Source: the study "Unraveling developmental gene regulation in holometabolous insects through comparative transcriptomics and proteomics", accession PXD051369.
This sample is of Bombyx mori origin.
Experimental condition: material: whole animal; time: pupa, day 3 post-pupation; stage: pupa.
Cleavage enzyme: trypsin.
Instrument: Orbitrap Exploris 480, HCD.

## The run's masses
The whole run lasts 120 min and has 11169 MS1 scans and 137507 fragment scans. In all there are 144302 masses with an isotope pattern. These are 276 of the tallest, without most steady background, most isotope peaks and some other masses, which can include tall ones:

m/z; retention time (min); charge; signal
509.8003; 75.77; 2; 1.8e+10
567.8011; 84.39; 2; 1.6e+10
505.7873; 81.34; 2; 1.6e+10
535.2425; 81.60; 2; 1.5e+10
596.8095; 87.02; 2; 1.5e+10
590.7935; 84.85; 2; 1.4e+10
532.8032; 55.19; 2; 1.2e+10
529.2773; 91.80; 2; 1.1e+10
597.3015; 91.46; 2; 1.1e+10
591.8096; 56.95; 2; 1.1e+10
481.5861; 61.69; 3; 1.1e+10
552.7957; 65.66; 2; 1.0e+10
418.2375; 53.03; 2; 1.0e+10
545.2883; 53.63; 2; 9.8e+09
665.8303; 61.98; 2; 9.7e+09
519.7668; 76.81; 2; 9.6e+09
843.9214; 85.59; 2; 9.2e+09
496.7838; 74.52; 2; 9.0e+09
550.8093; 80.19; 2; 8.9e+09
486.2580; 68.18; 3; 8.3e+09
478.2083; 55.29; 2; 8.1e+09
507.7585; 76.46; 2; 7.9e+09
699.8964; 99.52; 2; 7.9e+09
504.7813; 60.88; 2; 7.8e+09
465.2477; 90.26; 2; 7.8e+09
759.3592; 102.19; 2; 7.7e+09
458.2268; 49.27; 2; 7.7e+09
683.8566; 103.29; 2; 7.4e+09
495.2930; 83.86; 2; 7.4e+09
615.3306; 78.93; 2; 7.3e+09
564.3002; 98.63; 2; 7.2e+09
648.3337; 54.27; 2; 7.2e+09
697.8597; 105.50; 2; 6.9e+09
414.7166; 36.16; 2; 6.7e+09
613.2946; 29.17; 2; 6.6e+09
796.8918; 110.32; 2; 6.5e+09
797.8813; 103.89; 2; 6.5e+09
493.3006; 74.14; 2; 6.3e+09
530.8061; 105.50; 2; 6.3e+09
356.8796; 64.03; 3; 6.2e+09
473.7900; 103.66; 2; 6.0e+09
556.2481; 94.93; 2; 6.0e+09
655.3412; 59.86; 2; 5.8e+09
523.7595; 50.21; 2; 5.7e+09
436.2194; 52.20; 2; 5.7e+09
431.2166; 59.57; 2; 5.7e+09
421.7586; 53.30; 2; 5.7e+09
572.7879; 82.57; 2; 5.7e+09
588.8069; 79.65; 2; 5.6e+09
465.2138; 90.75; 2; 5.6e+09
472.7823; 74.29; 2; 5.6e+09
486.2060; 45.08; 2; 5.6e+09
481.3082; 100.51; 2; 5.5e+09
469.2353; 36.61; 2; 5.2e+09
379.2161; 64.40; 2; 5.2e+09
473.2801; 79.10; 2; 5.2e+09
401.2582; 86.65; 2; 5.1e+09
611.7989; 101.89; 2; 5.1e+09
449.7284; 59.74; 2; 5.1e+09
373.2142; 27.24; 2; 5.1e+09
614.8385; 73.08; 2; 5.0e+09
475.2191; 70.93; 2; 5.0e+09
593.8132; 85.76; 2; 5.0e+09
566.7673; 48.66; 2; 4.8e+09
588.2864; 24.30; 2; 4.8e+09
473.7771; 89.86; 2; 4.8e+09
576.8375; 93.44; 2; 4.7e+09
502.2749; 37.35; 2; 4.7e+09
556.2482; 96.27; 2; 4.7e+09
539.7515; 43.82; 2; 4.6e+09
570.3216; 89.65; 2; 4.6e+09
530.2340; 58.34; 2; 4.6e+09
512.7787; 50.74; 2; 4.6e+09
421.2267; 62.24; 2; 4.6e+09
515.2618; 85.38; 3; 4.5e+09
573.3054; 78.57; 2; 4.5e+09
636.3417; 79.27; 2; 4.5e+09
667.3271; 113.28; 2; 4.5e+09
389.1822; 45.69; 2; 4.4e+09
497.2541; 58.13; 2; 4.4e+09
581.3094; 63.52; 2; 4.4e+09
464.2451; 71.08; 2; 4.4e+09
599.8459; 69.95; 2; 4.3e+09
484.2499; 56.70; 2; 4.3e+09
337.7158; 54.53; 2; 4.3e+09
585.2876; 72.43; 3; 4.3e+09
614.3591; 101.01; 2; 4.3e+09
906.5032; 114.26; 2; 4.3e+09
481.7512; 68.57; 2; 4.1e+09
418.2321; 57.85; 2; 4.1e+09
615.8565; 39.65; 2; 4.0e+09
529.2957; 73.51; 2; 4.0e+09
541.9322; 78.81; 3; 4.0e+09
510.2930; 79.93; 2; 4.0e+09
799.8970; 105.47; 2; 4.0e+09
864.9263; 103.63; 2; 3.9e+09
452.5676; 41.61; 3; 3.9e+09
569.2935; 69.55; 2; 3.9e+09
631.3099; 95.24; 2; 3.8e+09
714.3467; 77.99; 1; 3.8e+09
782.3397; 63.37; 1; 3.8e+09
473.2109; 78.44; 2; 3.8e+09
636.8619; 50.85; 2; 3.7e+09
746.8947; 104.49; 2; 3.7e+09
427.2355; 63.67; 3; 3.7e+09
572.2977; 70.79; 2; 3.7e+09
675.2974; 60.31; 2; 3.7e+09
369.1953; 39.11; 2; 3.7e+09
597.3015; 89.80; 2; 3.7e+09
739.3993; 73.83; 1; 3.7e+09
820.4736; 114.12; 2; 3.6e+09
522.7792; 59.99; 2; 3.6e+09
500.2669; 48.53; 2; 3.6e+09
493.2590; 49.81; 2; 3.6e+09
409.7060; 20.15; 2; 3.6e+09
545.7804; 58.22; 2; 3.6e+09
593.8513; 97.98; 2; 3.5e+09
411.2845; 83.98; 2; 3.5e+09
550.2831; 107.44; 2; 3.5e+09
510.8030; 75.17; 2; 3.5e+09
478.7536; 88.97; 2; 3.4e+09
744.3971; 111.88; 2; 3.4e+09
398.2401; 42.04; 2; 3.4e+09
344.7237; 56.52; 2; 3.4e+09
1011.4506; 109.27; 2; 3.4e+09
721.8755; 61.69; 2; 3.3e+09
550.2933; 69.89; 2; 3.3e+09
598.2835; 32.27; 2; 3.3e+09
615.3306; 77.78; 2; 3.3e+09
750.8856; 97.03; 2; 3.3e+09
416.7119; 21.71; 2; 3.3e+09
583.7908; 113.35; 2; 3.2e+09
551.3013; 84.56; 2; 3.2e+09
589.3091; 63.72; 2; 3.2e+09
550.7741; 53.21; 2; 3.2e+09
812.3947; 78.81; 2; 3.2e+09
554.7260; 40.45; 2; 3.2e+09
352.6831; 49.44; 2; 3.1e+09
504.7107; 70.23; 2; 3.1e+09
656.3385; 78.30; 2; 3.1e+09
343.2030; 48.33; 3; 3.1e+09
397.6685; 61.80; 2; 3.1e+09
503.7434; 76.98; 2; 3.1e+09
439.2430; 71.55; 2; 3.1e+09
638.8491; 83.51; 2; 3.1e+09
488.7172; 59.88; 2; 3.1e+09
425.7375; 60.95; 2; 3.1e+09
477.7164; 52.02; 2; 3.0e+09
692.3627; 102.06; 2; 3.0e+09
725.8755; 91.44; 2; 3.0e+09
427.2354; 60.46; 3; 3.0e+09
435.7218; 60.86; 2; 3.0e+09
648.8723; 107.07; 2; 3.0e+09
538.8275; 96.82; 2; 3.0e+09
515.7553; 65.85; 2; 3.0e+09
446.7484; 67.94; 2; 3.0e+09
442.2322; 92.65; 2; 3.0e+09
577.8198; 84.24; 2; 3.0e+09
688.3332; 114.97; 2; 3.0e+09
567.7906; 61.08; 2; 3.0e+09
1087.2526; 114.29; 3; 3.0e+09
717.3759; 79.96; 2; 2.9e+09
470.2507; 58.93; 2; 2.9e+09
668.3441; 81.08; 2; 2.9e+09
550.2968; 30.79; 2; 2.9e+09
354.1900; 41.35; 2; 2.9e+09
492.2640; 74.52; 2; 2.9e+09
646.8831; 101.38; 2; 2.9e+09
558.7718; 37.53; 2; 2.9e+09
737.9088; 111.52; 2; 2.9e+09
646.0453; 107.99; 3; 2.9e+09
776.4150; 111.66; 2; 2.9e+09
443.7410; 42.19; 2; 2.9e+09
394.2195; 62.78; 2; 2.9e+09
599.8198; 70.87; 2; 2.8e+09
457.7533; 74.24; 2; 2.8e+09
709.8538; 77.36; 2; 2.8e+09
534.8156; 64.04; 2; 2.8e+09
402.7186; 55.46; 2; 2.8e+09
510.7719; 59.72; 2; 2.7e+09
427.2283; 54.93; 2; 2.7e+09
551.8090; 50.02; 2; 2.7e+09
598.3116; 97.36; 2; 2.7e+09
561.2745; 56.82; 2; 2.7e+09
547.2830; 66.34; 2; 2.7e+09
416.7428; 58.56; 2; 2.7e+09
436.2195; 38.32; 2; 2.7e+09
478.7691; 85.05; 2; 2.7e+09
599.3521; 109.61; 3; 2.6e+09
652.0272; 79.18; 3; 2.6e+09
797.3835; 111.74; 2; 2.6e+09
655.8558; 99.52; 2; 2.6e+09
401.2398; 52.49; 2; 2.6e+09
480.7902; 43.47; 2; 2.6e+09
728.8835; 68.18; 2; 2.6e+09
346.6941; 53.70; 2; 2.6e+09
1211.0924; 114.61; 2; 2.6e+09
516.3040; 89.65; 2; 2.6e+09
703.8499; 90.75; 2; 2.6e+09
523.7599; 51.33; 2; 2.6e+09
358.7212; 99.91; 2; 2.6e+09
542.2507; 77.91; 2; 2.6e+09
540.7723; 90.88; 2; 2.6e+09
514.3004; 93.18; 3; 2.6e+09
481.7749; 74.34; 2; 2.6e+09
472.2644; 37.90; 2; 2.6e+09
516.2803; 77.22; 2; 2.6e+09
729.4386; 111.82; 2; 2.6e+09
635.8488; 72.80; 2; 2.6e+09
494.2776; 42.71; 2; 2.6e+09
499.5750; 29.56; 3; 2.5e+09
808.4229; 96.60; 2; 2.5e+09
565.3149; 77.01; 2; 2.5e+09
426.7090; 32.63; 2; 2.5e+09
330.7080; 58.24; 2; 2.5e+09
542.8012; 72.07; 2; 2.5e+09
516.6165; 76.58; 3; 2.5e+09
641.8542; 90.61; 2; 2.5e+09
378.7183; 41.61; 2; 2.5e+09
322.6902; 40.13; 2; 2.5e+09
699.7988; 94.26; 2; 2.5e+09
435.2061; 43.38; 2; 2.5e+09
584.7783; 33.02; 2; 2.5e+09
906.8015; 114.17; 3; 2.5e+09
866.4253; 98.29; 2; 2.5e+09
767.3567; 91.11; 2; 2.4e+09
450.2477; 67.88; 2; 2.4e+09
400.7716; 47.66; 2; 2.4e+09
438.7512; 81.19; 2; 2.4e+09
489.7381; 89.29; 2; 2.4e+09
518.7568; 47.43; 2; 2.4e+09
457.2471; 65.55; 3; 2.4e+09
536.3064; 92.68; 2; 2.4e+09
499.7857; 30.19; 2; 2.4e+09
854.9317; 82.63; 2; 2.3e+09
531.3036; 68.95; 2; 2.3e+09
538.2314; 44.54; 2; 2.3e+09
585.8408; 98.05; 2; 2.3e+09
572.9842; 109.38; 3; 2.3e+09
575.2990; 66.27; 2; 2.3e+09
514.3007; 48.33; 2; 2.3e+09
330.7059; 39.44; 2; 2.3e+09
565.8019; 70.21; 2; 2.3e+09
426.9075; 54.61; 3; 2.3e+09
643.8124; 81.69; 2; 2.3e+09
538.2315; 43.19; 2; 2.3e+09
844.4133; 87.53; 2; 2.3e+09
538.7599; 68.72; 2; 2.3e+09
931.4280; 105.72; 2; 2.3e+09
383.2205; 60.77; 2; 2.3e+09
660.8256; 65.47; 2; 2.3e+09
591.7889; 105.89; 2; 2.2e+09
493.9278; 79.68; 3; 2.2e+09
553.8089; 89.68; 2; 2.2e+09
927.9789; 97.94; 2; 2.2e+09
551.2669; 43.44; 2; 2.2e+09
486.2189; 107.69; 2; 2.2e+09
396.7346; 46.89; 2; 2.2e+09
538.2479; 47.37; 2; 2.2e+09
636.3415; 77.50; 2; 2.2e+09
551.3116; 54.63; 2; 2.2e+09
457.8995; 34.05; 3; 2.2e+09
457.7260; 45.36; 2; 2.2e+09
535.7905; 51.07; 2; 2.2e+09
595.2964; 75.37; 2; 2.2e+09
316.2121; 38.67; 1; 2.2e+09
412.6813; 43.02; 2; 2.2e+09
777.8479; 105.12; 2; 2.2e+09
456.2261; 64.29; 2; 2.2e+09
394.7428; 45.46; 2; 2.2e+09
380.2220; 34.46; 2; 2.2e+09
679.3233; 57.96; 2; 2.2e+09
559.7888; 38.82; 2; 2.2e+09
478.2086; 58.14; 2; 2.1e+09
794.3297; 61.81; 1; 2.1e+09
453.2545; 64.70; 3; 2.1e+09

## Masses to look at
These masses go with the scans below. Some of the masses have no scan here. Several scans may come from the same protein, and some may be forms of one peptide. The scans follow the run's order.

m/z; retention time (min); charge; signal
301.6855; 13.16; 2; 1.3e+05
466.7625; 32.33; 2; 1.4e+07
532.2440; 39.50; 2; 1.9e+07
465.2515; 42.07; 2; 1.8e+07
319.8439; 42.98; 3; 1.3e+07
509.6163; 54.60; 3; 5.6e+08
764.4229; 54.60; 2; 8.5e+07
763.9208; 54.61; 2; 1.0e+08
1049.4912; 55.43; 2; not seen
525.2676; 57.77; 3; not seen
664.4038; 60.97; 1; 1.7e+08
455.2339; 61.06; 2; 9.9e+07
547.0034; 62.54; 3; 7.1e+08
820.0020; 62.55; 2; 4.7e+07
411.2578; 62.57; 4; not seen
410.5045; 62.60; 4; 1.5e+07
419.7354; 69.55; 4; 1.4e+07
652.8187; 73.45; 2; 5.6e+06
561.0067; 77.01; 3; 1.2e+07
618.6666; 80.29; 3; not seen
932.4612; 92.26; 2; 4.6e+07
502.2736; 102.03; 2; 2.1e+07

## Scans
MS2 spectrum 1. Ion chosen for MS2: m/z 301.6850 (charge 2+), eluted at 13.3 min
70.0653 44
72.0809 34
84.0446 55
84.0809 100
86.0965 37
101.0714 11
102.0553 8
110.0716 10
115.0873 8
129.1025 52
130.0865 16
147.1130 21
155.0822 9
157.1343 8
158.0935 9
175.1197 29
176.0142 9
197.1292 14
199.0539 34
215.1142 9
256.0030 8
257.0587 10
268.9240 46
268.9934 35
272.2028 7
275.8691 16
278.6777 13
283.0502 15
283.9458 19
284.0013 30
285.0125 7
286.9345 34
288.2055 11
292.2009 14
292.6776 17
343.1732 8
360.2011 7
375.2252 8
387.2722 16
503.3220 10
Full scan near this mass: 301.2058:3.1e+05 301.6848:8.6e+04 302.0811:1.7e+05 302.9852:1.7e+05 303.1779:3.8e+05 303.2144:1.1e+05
Interpretation: unassigned

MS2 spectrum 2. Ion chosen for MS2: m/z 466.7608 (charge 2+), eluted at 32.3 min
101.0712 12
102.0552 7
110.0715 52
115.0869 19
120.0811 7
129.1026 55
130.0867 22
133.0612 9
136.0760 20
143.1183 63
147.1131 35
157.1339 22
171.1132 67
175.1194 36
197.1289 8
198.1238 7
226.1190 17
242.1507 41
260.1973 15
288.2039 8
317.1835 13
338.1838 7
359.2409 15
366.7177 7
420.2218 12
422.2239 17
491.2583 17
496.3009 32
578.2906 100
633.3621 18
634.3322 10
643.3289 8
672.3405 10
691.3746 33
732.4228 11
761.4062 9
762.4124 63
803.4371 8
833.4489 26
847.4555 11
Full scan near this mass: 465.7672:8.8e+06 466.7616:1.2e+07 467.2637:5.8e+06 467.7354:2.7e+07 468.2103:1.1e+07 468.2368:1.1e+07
Interpretation: VAAISASGTR [firm]
Ion assignments:
- y6, 578.2906
- b2, 171.1132
- a2, 143.1183
- y8, 762.4124
- b3, 242.1507
- y1, 175.1194
- y7, 691.3746
- y9, 833.4489
- y5, 491.2583
- y4, 420.2218

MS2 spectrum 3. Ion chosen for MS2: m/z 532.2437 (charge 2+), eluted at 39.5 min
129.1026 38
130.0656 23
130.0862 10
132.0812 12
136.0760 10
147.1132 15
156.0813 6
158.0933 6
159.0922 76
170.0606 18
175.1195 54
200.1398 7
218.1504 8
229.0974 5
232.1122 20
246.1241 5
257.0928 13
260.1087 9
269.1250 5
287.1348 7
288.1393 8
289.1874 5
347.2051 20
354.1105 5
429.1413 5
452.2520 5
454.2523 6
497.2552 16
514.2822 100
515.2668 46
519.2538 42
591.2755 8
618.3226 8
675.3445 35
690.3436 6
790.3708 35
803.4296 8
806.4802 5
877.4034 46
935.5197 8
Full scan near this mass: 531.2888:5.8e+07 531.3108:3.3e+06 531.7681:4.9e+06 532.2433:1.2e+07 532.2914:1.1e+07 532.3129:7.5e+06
Interpretation: WSDGVGDTAR [firm]
Ion assignments:
- W immonium, 159.0922
- y1, 175.1195
- y9, 877.4034
- y5, 519.2538
- y8, 790.3708
- y7, 675.3445
- y3, 347.2051
- y6, 618.3226
- y1-NH3, 158.0933
- a2, 246.1241

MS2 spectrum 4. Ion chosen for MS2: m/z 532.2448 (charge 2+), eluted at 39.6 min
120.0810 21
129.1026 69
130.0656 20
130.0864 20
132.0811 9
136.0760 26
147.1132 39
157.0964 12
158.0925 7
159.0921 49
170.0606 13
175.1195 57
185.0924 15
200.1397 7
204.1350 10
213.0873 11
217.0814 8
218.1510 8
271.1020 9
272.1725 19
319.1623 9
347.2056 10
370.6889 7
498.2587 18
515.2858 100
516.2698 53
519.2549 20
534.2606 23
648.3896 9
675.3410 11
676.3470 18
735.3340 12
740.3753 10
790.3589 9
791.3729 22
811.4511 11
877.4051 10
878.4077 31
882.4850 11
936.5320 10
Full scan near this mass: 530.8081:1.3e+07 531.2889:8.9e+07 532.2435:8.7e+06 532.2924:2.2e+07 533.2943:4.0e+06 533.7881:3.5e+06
The same precursor as scan 3 and at about the same time. Recurring here: scan 3's y1, y3, y5, y7 and y9.
Interpretation: WSDGVGDTAR [firm]
Ion assignments:
- y1, 175.1195
- W immonium, 159.0921
- y5, 519.2549
- y7, 675.3410
- y3, 347.2056
- y9, 877.4051
- y1-NH3, 158.0925

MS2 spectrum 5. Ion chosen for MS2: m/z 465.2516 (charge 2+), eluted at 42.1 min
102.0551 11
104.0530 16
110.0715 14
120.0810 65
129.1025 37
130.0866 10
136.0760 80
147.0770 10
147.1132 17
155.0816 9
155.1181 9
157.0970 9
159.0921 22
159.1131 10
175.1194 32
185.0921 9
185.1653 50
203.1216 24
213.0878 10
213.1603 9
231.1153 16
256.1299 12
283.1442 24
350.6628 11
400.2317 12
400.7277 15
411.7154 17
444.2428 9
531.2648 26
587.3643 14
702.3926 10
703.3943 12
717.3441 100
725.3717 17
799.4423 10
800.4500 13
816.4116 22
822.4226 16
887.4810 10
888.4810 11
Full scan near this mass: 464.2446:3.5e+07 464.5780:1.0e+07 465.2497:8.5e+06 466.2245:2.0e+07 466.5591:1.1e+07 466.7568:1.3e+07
Interpretation: IVWNNQR [fair]
Ion assignments:
- y5, 717.3441
- a2, 185.1653
- y1, 175.1194
- y4, 531.2648
- y6, 816.4116
- W immonium, 159.0921
- y5-NH3++, 350.6628
- b2, 213.1603

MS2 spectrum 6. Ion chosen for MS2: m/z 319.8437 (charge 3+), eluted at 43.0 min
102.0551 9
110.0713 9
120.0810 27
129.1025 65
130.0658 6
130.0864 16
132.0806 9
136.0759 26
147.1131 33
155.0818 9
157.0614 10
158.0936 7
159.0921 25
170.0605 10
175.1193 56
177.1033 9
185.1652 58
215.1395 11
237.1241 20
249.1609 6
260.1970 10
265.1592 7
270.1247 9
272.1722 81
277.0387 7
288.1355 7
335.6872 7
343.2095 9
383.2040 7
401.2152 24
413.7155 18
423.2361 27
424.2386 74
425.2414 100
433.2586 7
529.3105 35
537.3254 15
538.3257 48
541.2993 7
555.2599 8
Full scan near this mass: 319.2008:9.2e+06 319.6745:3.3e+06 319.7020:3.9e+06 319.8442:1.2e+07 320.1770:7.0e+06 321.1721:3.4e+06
Interpretation: LEWKEPR [firm]
Ion assignments:
- y2, 272.1722
- y1, 175.1193
- y4, 529.3105
- W immonium, 159.0921
- y3, 401.2152
- y6-H2O++, 413.7155
- a2, 215.1395
- E immonium, 102.0551
- y1-NH3, 158.0936
- y3-H2O, 383.2040
- y4++, 265.1592

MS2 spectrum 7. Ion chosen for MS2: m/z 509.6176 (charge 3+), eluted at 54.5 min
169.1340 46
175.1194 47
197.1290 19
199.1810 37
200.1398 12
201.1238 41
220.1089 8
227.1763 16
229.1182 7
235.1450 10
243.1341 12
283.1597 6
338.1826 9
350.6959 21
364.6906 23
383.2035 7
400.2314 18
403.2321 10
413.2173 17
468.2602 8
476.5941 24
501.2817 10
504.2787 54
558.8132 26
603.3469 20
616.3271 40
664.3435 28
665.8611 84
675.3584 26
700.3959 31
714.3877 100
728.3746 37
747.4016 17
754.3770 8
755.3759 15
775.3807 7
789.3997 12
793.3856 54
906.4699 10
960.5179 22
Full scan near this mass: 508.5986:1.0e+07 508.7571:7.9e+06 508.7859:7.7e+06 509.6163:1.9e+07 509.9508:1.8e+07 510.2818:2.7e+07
Interpretation: VPVDRPYPVTVER [firm]
Ion assignments:
- y12++, 714.3877
- y11++, 665.8611
- y4, 504.2787
- y1, 175.1194
- a2, 169.1340
- internal VT, 201.1238
- y10++, 616.3271
- internal PVDRPY, 728.3746
- y6, 700.3959
- y9++, 558.8132
- y12+++, 476.5941
- y8, 960.5179
- y5, 603.3469
- b2, 197.1290
- y3, 403.2321
- internal PVDR, 468.2602
- internal VE, 229.1182

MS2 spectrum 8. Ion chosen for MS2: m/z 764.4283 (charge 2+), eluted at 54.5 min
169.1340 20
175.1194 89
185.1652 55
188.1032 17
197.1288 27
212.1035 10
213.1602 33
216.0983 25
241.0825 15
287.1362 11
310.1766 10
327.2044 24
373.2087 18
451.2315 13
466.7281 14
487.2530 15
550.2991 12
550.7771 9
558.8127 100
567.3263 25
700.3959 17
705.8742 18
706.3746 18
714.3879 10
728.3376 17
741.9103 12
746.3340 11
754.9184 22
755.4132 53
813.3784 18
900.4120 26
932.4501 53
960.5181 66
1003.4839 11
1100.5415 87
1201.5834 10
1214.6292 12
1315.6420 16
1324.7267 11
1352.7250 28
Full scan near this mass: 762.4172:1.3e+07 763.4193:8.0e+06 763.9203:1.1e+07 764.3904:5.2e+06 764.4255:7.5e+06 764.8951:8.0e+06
Interpretation: VPVDRPYPVTVER with an M+1 precursor [good]
Ion assignments:
- y9++, 558.8127
- y1, 175.1194
- y8, 960.5181
- p-NH3++, 755.4132
- b12, 1352.7250
- b2, 197.1288
- b5, 567.3263
- p-H2O++, 754.9184
- a2, 169.1340
- y12-NH3++ 13C, 706.3746
- y12-NH3++, 705.8742
- y6, 700.3959
- y4-NH3, 487.2530
- b5-NH3, 550.2991
- y10-NH3, 1214.6292
- a12, 1324.7267
- y2-NH3, 287.1362
- y12++, 714.3879

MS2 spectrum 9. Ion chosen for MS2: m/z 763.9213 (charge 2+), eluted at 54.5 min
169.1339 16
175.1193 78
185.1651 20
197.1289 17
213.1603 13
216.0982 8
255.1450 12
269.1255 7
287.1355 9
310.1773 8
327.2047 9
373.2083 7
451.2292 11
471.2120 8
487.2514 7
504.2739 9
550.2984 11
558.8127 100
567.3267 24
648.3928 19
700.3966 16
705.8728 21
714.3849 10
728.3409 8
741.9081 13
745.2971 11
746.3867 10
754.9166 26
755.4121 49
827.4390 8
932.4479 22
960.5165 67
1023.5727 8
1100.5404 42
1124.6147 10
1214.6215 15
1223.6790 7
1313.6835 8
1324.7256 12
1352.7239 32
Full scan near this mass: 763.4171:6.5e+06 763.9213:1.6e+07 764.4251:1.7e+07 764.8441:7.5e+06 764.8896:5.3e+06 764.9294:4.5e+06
Same neutral mass as scan 7, at another charge and at about the same time. Shared peaks include scan 7's b2, y1, y4, y6, y8, y9++ and y12++.
Interpretation: VPVDRPYPVTVER [firm]
Ion assignments:
- y9++, 558.8127
- y1, 175.1193
- y8, 960.5165
- p-NH3++, 755.4121
- b12, 1352.7239
- p-H2O++, 754.9166
- b5, 567.3267
- y12-NH3++, 705.8728
- b2, 197.1289
- a2, 169.1339
- y6, 700.3966
- y10-NH3, 1214.6215
- a12, 1324.7256
- b5-NH3, 550.2984
- b10, 1124.6147
- y12++, 714.3849
- y4, 504.2739
- y2-NH3, 287.1355
- y11-NH3, 1313.6835
- b9, 1023.5727
- b7, 827.4390
- b11, 1223.6790
- y4-NH3, 487.2514

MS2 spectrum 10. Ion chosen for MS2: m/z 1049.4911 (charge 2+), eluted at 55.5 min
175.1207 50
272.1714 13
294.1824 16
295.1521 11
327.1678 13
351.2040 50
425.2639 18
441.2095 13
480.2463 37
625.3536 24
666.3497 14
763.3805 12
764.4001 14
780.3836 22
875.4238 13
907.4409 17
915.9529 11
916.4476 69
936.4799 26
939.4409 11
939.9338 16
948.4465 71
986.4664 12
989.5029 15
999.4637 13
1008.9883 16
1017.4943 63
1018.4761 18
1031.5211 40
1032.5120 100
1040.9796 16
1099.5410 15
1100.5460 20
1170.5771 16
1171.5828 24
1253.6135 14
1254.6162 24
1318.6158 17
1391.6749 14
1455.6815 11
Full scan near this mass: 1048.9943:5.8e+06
Interpretation: no confident match

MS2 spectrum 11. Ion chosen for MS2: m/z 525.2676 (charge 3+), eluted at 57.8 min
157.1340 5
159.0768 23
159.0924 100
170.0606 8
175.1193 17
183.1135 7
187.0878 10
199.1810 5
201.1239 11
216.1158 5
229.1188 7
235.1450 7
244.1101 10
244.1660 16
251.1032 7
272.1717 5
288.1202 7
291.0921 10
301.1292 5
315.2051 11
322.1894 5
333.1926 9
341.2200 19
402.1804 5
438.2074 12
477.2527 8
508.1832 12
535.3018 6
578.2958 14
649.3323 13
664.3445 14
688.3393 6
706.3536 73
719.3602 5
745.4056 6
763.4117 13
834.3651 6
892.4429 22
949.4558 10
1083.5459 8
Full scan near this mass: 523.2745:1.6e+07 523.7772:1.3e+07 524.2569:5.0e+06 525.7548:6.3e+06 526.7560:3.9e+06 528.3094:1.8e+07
Interpretation: LDYVDDDGRPLAPK [good]
Ion assignments:
- y2, 244.1660
- y3, 315.2051
- a2, 201.1239
- y10, 1083.5459
- b2, 229.1188

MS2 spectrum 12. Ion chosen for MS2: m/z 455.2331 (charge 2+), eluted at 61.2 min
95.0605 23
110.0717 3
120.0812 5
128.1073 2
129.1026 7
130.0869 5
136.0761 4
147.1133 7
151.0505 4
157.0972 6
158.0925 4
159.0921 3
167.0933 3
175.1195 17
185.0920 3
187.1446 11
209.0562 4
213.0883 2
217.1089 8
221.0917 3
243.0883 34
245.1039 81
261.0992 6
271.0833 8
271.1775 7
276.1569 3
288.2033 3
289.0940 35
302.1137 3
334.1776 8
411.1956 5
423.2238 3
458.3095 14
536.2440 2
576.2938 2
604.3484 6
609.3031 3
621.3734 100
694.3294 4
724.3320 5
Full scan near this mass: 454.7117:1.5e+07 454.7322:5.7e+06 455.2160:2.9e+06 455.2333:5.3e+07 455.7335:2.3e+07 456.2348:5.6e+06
Interpretation: not identified

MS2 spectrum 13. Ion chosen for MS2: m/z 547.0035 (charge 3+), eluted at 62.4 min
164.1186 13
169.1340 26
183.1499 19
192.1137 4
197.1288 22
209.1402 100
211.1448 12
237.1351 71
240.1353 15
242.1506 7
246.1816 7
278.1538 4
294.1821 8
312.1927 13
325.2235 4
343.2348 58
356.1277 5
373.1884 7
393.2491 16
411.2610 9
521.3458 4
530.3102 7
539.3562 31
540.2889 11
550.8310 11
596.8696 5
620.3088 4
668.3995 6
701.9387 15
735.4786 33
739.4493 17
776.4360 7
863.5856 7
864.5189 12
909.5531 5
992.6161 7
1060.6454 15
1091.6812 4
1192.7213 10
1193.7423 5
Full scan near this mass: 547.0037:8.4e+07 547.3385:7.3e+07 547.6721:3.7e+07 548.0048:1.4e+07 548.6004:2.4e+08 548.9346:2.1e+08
Interpretation: HVPITVEKPVPVPVK [firm]
Ion assignments:
- a2, 209.1402
- b2, 237.1351
- y3, 343.2348
- y7, 735.4786
- y5, 539.3562
- internal VP-CO, 169.1340
- internal VP, 197.1288
- internal PI-CO, 183.1499
- internal PVPV, 393.2491
- y13++, 701.9387
- internal PIT, 312.1927
- internal PI, 211.1448
- b10++, 550.8310
- internal VPIT, 411.2610
- internal PVP, 294.1821
- b7, 776.4360
- y9, 992.6161
- b5-H2O, 530.3102
- y2, 246.1816
- internal PITVEK, 668.3995
- y11++, 596.8696
- y3-H2O, 325.2235
- y10, 1091.6812

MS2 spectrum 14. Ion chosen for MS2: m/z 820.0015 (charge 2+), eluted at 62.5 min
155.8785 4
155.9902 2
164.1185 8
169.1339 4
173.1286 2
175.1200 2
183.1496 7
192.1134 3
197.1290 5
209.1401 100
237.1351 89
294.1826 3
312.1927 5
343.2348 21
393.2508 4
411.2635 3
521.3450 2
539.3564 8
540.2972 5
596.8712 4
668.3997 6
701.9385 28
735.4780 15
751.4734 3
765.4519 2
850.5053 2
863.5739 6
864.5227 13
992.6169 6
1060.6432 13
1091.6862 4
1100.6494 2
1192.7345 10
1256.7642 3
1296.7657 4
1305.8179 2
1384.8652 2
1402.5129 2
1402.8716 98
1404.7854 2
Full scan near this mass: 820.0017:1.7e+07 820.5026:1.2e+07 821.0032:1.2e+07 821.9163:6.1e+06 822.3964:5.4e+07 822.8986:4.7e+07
The same neutral mass as scan 13, in a different charge state and at about the same time. The peaks in common include that scan's b2, y3, y5, y7, y9, y10, y11++ and y13++.
Interpretation: HVPITVEKPVPVPVK [firm]
Ion assignments:
- a2, 209.1401
- y13, 1402.8716
- b2, 237.1351
- y13++, 701.9385
- y3, 343.2348
- y7, 735.4780
- y11, 1192.7345
- y5, 539.3564
- y8, 863.5739
- internal PITVEK, 668.3997
- y9, 992.6169
- internal VP, 197.1290
- internal PIT, 312.1927
- y11++, 596.8712
- internal PVPV, 393.2508
- y10, 1091.6862
- b12, 1296.7657
- internal VP-CO, 169.1339
- internal VPIT, 411.2635
- internal PVP, 294.1826
- y14++, 751.4734
- y13-H2O, 1384.8652
- y12, 1305.8179
- b10, 1100.6494

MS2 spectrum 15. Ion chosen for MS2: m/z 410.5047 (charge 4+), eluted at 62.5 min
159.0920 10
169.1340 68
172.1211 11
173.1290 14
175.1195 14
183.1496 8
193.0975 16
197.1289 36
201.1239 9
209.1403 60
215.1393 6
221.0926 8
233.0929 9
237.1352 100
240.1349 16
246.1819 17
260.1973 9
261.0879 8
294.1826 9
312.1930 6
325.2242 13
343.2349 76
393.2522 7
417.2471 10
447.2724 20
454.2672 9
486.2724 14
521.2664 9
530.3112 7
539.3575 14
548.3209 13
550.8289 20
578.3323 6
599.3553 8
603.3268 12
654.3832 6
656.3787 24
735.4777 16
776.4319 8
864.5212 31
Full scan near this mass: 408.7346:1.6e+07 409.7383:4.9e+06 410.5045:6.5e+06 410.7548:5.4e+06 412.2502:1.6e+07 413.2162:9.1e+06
Same neutral mass as scan 13, in a different charge state and at about the same time. Shared peaks include scan 13's b2, b7, b10++, y2, y3, y5 and y7.
Interpretation: HVPITVEKPVPVPVK [firm]
Ion assignments:
- b2, 237.1352
- y3, 343.2349
- internal VP-CO, 169.1340
- a2, 209.1403
- internal VP, 197.1289
- b10++, 550.8289
- b4, 447.2724
- y2, 246.1819
- y7, 735.4777
- y5, 539.3575
- internal TV-CO, 173.1290
- b5, 548.3209
- y3-H2O, 325.2242
- y3++, 172.1211
- internal PVP, 294.1826
- internal VEKP, 454.2672
- internal TV, 201.1239
- b7, 776.4319
- b11++, 599.3553
- b5-H2O, 530.3112
- internal PVPV, 393.2522
- internal PIT, 312.1930
- internal IT, 215.1393

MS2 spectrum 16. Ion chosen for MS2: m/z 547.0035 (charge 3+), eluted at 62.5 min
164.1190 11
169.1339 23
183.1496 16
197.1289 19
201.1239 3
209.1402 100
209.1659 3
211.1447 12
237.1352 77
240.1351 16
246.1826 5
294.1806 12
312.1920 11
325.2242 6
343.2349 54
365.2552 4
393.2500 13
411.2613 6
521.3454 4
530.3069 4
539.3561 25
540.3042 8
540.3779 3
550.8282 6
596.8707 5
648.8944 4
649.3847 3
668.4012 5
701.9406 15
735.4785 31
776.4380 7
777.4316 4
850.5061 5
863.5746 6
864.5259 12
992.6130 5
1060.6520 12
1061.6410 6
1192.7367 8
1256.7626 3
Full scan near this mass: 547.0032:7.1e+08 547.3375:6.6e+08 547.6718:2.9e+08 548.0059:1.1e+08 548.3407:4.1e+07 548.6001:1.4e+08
The same precursor as scan 13 and at about the same time. Shared peaks include that scan's b10++, y2, y3, y5, y7, y9, y11++ and y13++.
Interpretation: HVPITVEKPVPVPVK [firm]
Ion assignments:
- a2, 209.1402
- b2, 237.1352
- y3, 343.2349
- y7, 735.4785
- y5, 539.3561
- internal VP-CO, 169.1339
- internal VP, 197.1289
- internal PI-CO, 183.1496
- y13++, 701.9406
- internal PVPV, 393.2500
- internal PVP, 294.1806
- internal PI, 211.1447
- internal PIT, 312.1920
- internal PITVE, 540.3042
- y11, 1192.7367
- b7, 776.4380
- b10++, 550.8282
- internal VPIT, 411.2613
- y8, 863.5746
- y3-H2O, 325.2242
- y2, 246.1826
- y11++, 596.8707
- y9, 992.6130
- internal PITVEK, 668.4012
- b5-H2O, 530.3069
- b12++, 648.8944
- internal TV, 201.1239

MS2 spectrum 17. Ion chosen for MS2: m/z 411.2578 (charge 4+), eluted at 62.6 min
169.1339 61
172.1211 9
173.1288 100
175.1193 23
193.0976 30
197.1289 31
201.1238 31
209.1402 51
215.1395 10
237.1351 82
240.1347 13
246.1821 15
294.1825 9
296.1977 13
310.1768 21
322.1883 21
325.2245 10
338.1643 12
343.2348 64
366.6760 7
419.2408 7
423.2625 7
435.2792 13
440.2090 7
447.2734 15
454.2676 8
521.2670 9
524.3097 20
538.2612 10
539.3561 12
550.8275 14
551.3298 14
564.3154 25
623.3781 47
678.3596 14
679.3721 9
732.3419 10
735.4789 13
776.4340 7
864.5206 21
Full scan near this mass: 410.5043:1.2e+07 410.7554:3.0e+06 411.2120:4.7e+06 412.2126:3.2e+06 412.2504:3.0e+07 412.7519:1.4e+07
Interpretation: HVPITVEKPVPVPVK with an M+3 precursor [firm]
Ion assignments:
- b2, 237.1351
- y3, 343.2348
- a2, 209.1402
- y2, 246.1821
- b4, 447.2734
- b10++ 13C, 551.3298
- b10++, 550.8275
- y7, 735.4789
- internal VPV, 296.1977
- y5, 539.3561
- y3-H2O, 325.2245
- internal PVP, 294.1825
- y3++, 172.1211
- internal VEKP, 454.2676
- b7, 776.4340

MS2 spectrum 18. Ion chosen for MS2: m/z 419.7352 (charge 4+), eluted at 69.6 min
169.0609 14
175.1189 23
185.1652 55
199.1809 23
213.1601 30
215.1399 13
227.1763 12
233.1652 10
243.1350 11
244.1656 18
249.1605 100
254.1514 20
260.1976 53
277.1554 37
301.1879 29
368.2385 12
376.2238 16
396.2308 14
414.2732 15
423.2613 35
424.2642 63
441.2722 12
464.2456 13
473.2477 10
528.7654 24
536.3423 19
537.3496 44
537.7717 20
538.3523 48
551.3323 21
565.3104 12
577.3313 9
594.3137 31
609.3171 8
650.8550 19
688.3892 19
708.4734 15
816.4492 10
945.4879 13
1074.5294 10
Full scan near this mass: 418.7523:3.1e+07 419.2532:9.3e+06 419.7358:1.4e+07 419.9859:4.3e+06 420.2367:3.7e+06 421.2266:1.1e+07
Interpretation: VLYLLEEQHHLGPK [firm]
Ion assignments:
- a2, 185.1652
- y10++, 594.3137
- b2, 213.1601
- y3, 301.1879
- y9-H2O++, 528.7654
- y5, 551.3323
- y9++, 537.7717
- y6, 688.3892
- y11++, 650.8550
- y2, 244.1656
- b3, 376.2238
- y4, 414.2732
- y8-H2O++, 464.2456
- y8, 945.4879
- y7, 816.4492
- y8++, 473.2477
- y9, 1074.5294

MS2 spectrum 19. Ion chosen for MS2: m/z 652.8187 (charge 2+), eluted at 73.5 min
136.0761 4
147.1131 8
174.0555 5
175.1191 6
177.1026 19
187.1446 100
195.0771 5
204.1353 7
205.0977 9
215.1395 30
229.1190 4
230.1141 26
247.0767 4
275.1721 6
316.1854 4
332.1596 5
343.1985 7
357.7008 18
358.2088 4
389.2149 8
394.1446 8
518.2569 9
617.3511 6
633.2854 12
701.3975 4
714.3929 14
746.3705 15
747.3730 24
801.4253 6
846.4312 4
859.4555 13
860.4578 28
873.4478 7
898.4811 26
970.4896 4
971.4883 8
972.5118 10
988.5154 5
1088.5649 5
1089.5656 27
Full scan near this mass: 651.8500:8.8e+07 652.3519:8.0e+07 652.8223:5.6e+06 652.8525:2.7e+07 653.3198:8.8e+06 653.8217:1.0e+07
Interpretation: GFSDPSPPFTPR [firm]
Ion assignments:
- y8, 898.4811
- a2, 177.1026
- y6++, 357.7008
- y6, 714.3929
- b2, 205.0977
- y1, 175.1191
- y7, 801.4253
Probable second peptide in the scan: TITQLLDENAGK (2+), giving y1 147.1131, y2 204.1353, b2 215.1395, y3 275.1721, b3 316.1854, y4 389.2149, y5 518.2569, y6 633.2854, y7 746.3705, y8 859.4555, y10 1088.5649

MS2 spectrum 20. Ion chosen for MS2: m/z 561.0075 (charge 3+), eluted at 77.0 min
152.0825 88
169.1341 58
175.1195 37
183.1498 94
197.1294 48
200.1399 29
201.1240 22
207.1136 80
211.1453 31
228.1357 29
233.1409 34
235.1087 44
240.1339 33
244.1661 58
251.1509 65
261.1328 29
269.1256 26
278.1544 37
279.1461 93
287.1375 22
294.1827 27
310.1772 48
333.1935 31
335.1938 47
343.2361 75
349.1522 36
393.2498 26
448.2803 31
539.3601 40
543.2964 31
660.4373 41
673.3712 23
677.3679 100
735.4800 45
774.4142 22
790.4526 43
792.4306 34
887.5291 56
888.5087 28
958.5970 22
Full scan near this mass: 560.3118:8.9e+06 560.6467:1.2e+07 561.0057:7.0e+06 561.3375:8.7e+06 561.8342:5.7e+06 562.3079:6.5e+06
Interpretation: [Acetyl]-HVPITVEKPVPVPVK [speculative]
Ion assignments:
- b2, 279.1461
- a1, 152.0825
- y3, 343.2361
- a2, 251.1509
- y7, 735.4800
- y5, 539.3601
- b2-H2O, 261.1328
- internal PVP, 294.1827
- internal PVPV, 393.2498

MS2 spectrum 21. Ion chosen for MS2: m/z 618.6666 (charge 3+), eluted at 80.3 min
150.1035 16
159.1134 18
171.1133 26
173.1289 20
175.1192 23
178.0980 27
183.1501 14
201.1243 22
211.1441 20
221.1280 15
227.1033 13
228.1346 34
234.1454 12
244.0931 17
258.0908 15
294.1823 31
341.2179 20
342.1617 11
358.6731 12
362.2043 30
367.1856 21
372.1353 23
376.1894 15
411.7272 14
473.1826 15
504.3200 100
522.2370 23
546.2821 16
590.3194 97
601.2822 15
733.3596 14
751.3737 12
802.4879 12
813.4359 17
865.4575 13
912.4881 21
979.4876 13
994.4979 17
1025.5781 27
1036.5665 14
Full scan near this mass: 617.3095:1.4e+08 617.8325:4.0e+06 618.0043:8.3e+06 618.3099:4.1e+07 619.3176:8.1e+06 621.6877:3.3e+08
Interpretation: GLGGELDSVLVNHQTVSK with an M+1 precursor [good]
Ion assignments:
- b3, 228.1346
- y9, 1025.5781
- b2, 171.1133
- y8, 912.4881
- y2, 234.1454

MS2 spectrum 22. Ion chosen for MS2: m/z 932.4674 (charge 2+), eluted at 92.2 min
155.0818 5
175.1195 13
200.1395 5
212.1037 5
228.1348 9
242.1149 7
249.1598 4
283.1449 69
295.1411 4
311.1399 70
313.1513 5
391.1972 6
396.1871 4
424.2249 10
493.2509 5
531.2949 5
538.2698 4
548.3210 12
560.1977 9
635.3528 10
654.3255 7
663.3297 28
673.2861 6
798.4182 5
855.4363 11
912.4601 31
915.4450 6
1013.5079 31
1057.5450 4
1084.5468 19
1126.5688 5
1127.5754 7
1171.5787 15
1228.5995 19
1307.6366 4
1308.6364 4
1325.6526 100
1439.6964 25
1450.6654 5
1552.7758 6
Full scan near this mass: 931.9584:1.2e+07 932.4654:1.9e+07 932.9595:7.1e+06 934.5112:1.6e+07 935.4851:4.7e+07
Interpretation: no reliable match

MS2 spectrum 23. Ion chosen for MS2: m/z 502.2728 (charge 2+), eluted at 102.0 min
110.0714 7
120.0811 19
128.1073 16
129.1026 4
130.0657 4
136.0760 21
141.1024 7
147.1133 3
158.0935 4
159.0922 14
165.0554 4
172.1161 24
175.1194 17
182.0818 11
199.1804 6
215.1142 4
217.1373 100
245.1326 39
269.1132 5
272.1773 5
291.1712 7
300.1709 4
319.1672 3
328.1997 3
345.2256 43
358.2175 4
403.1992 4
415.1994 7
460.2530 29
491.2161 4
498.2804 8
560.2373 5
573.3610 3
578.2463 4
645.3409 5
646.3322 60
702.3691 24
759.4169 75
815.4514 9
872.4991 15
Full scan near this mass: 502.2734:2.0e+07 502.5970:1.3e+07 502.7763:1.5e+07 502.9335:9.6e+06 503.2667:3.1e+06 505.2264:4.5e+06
Interpretation: MLLWDIGR [firm]
Ion assignments:
- a2, 217.1373
- y6, 759.4169
- y5, 646.3322
- y3, 345.2256
- b2, 245.1326
- y4, 460.2530
- y1, 175.1194
- y7, 872.4991
- W immonium, 159.0922
- internal LWD, 415.1994
- internal LW-CO, 272.1773
- y2-NH3, 215.1142
- y1-NH3, 158.0935
- internal LW, 300.1709
- b3, 358.2175
- y3-NH3, 328.1997

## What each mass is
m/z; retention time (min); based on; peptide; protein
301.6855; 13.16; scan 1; not assigned; -
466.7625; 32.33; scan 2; VAAISASGTR; kal-1
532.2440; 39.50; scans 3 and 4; WSDGVGDTAR; kal-1
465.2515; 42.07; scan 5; IVWNNQR (uncertain); kal-1, if the peptide is right
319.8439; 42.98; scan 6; LEWKEPR; kal-1
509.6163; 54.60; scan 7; VPVDRPYPVTVER; BmorCPG13
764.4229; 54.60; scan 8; VPVDRPYPVTVER with an M+1 precursor; BmorCPG13
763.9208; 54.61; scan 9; VPVDRPYPVTVER; BmorCPG13
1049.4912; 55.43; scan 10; not assigned; -
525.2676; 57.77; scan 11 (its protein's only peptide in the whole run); LDYVDDDGRPLAPK; U4/U6.U5 tri-snRNP-associated protein 1 (A0A8R2AIS8) (rests on one peptide)
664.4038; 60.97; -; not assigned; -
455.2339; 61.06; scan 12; not assigned; -
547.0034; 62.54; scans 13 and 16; HVPITVEKPVPVPVK; BmorCPG13
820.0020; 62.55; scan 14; HVPITVEKPVPVPVK; BmorCPG13
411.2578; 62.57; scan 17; HVPITVEKPVPVPVK with an M+3 precursor; BmorCPG13
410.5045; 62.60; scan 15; HVPITVEKPVPVPVK; BmorCPG13
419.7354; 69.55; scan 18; VLYLLEEQHHLGPK; kal-1
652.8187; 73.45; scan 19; GFSDPSPPFTPR; kal-1
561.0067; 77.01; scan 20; [Acetyl]-HVPITVEKPVPVPVK (only a guess); BmorCPG13, if the peptide is right
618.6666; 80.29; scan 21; GLGGELDSVLVNHQTVSK with an M+1 precursor; kal-1
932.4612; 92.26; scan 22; not assigned; -
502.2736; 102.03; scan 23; MLLWDIGR; MHD domain-containing protein (A0A8R1WKY8)

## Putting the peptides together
- Scans 2, 3, 4, 6, 18, 19 and 21: 6 peptides of KAL-1 (kal-1, Q8WS93). These scans cover residues 140-149, 155-168, 204-225, 253-259 and 277-294 of its 472 residues. Scan 5 may belong here too.
- Scans 7, 8, 9, 13, 14, 15, 16 and 17: 2 peptides of Putative cuticle protein (BmorCPG13, C0H6E0). These scans cover residues 311-338 of its 368 residues. Scan 20 may belong here too.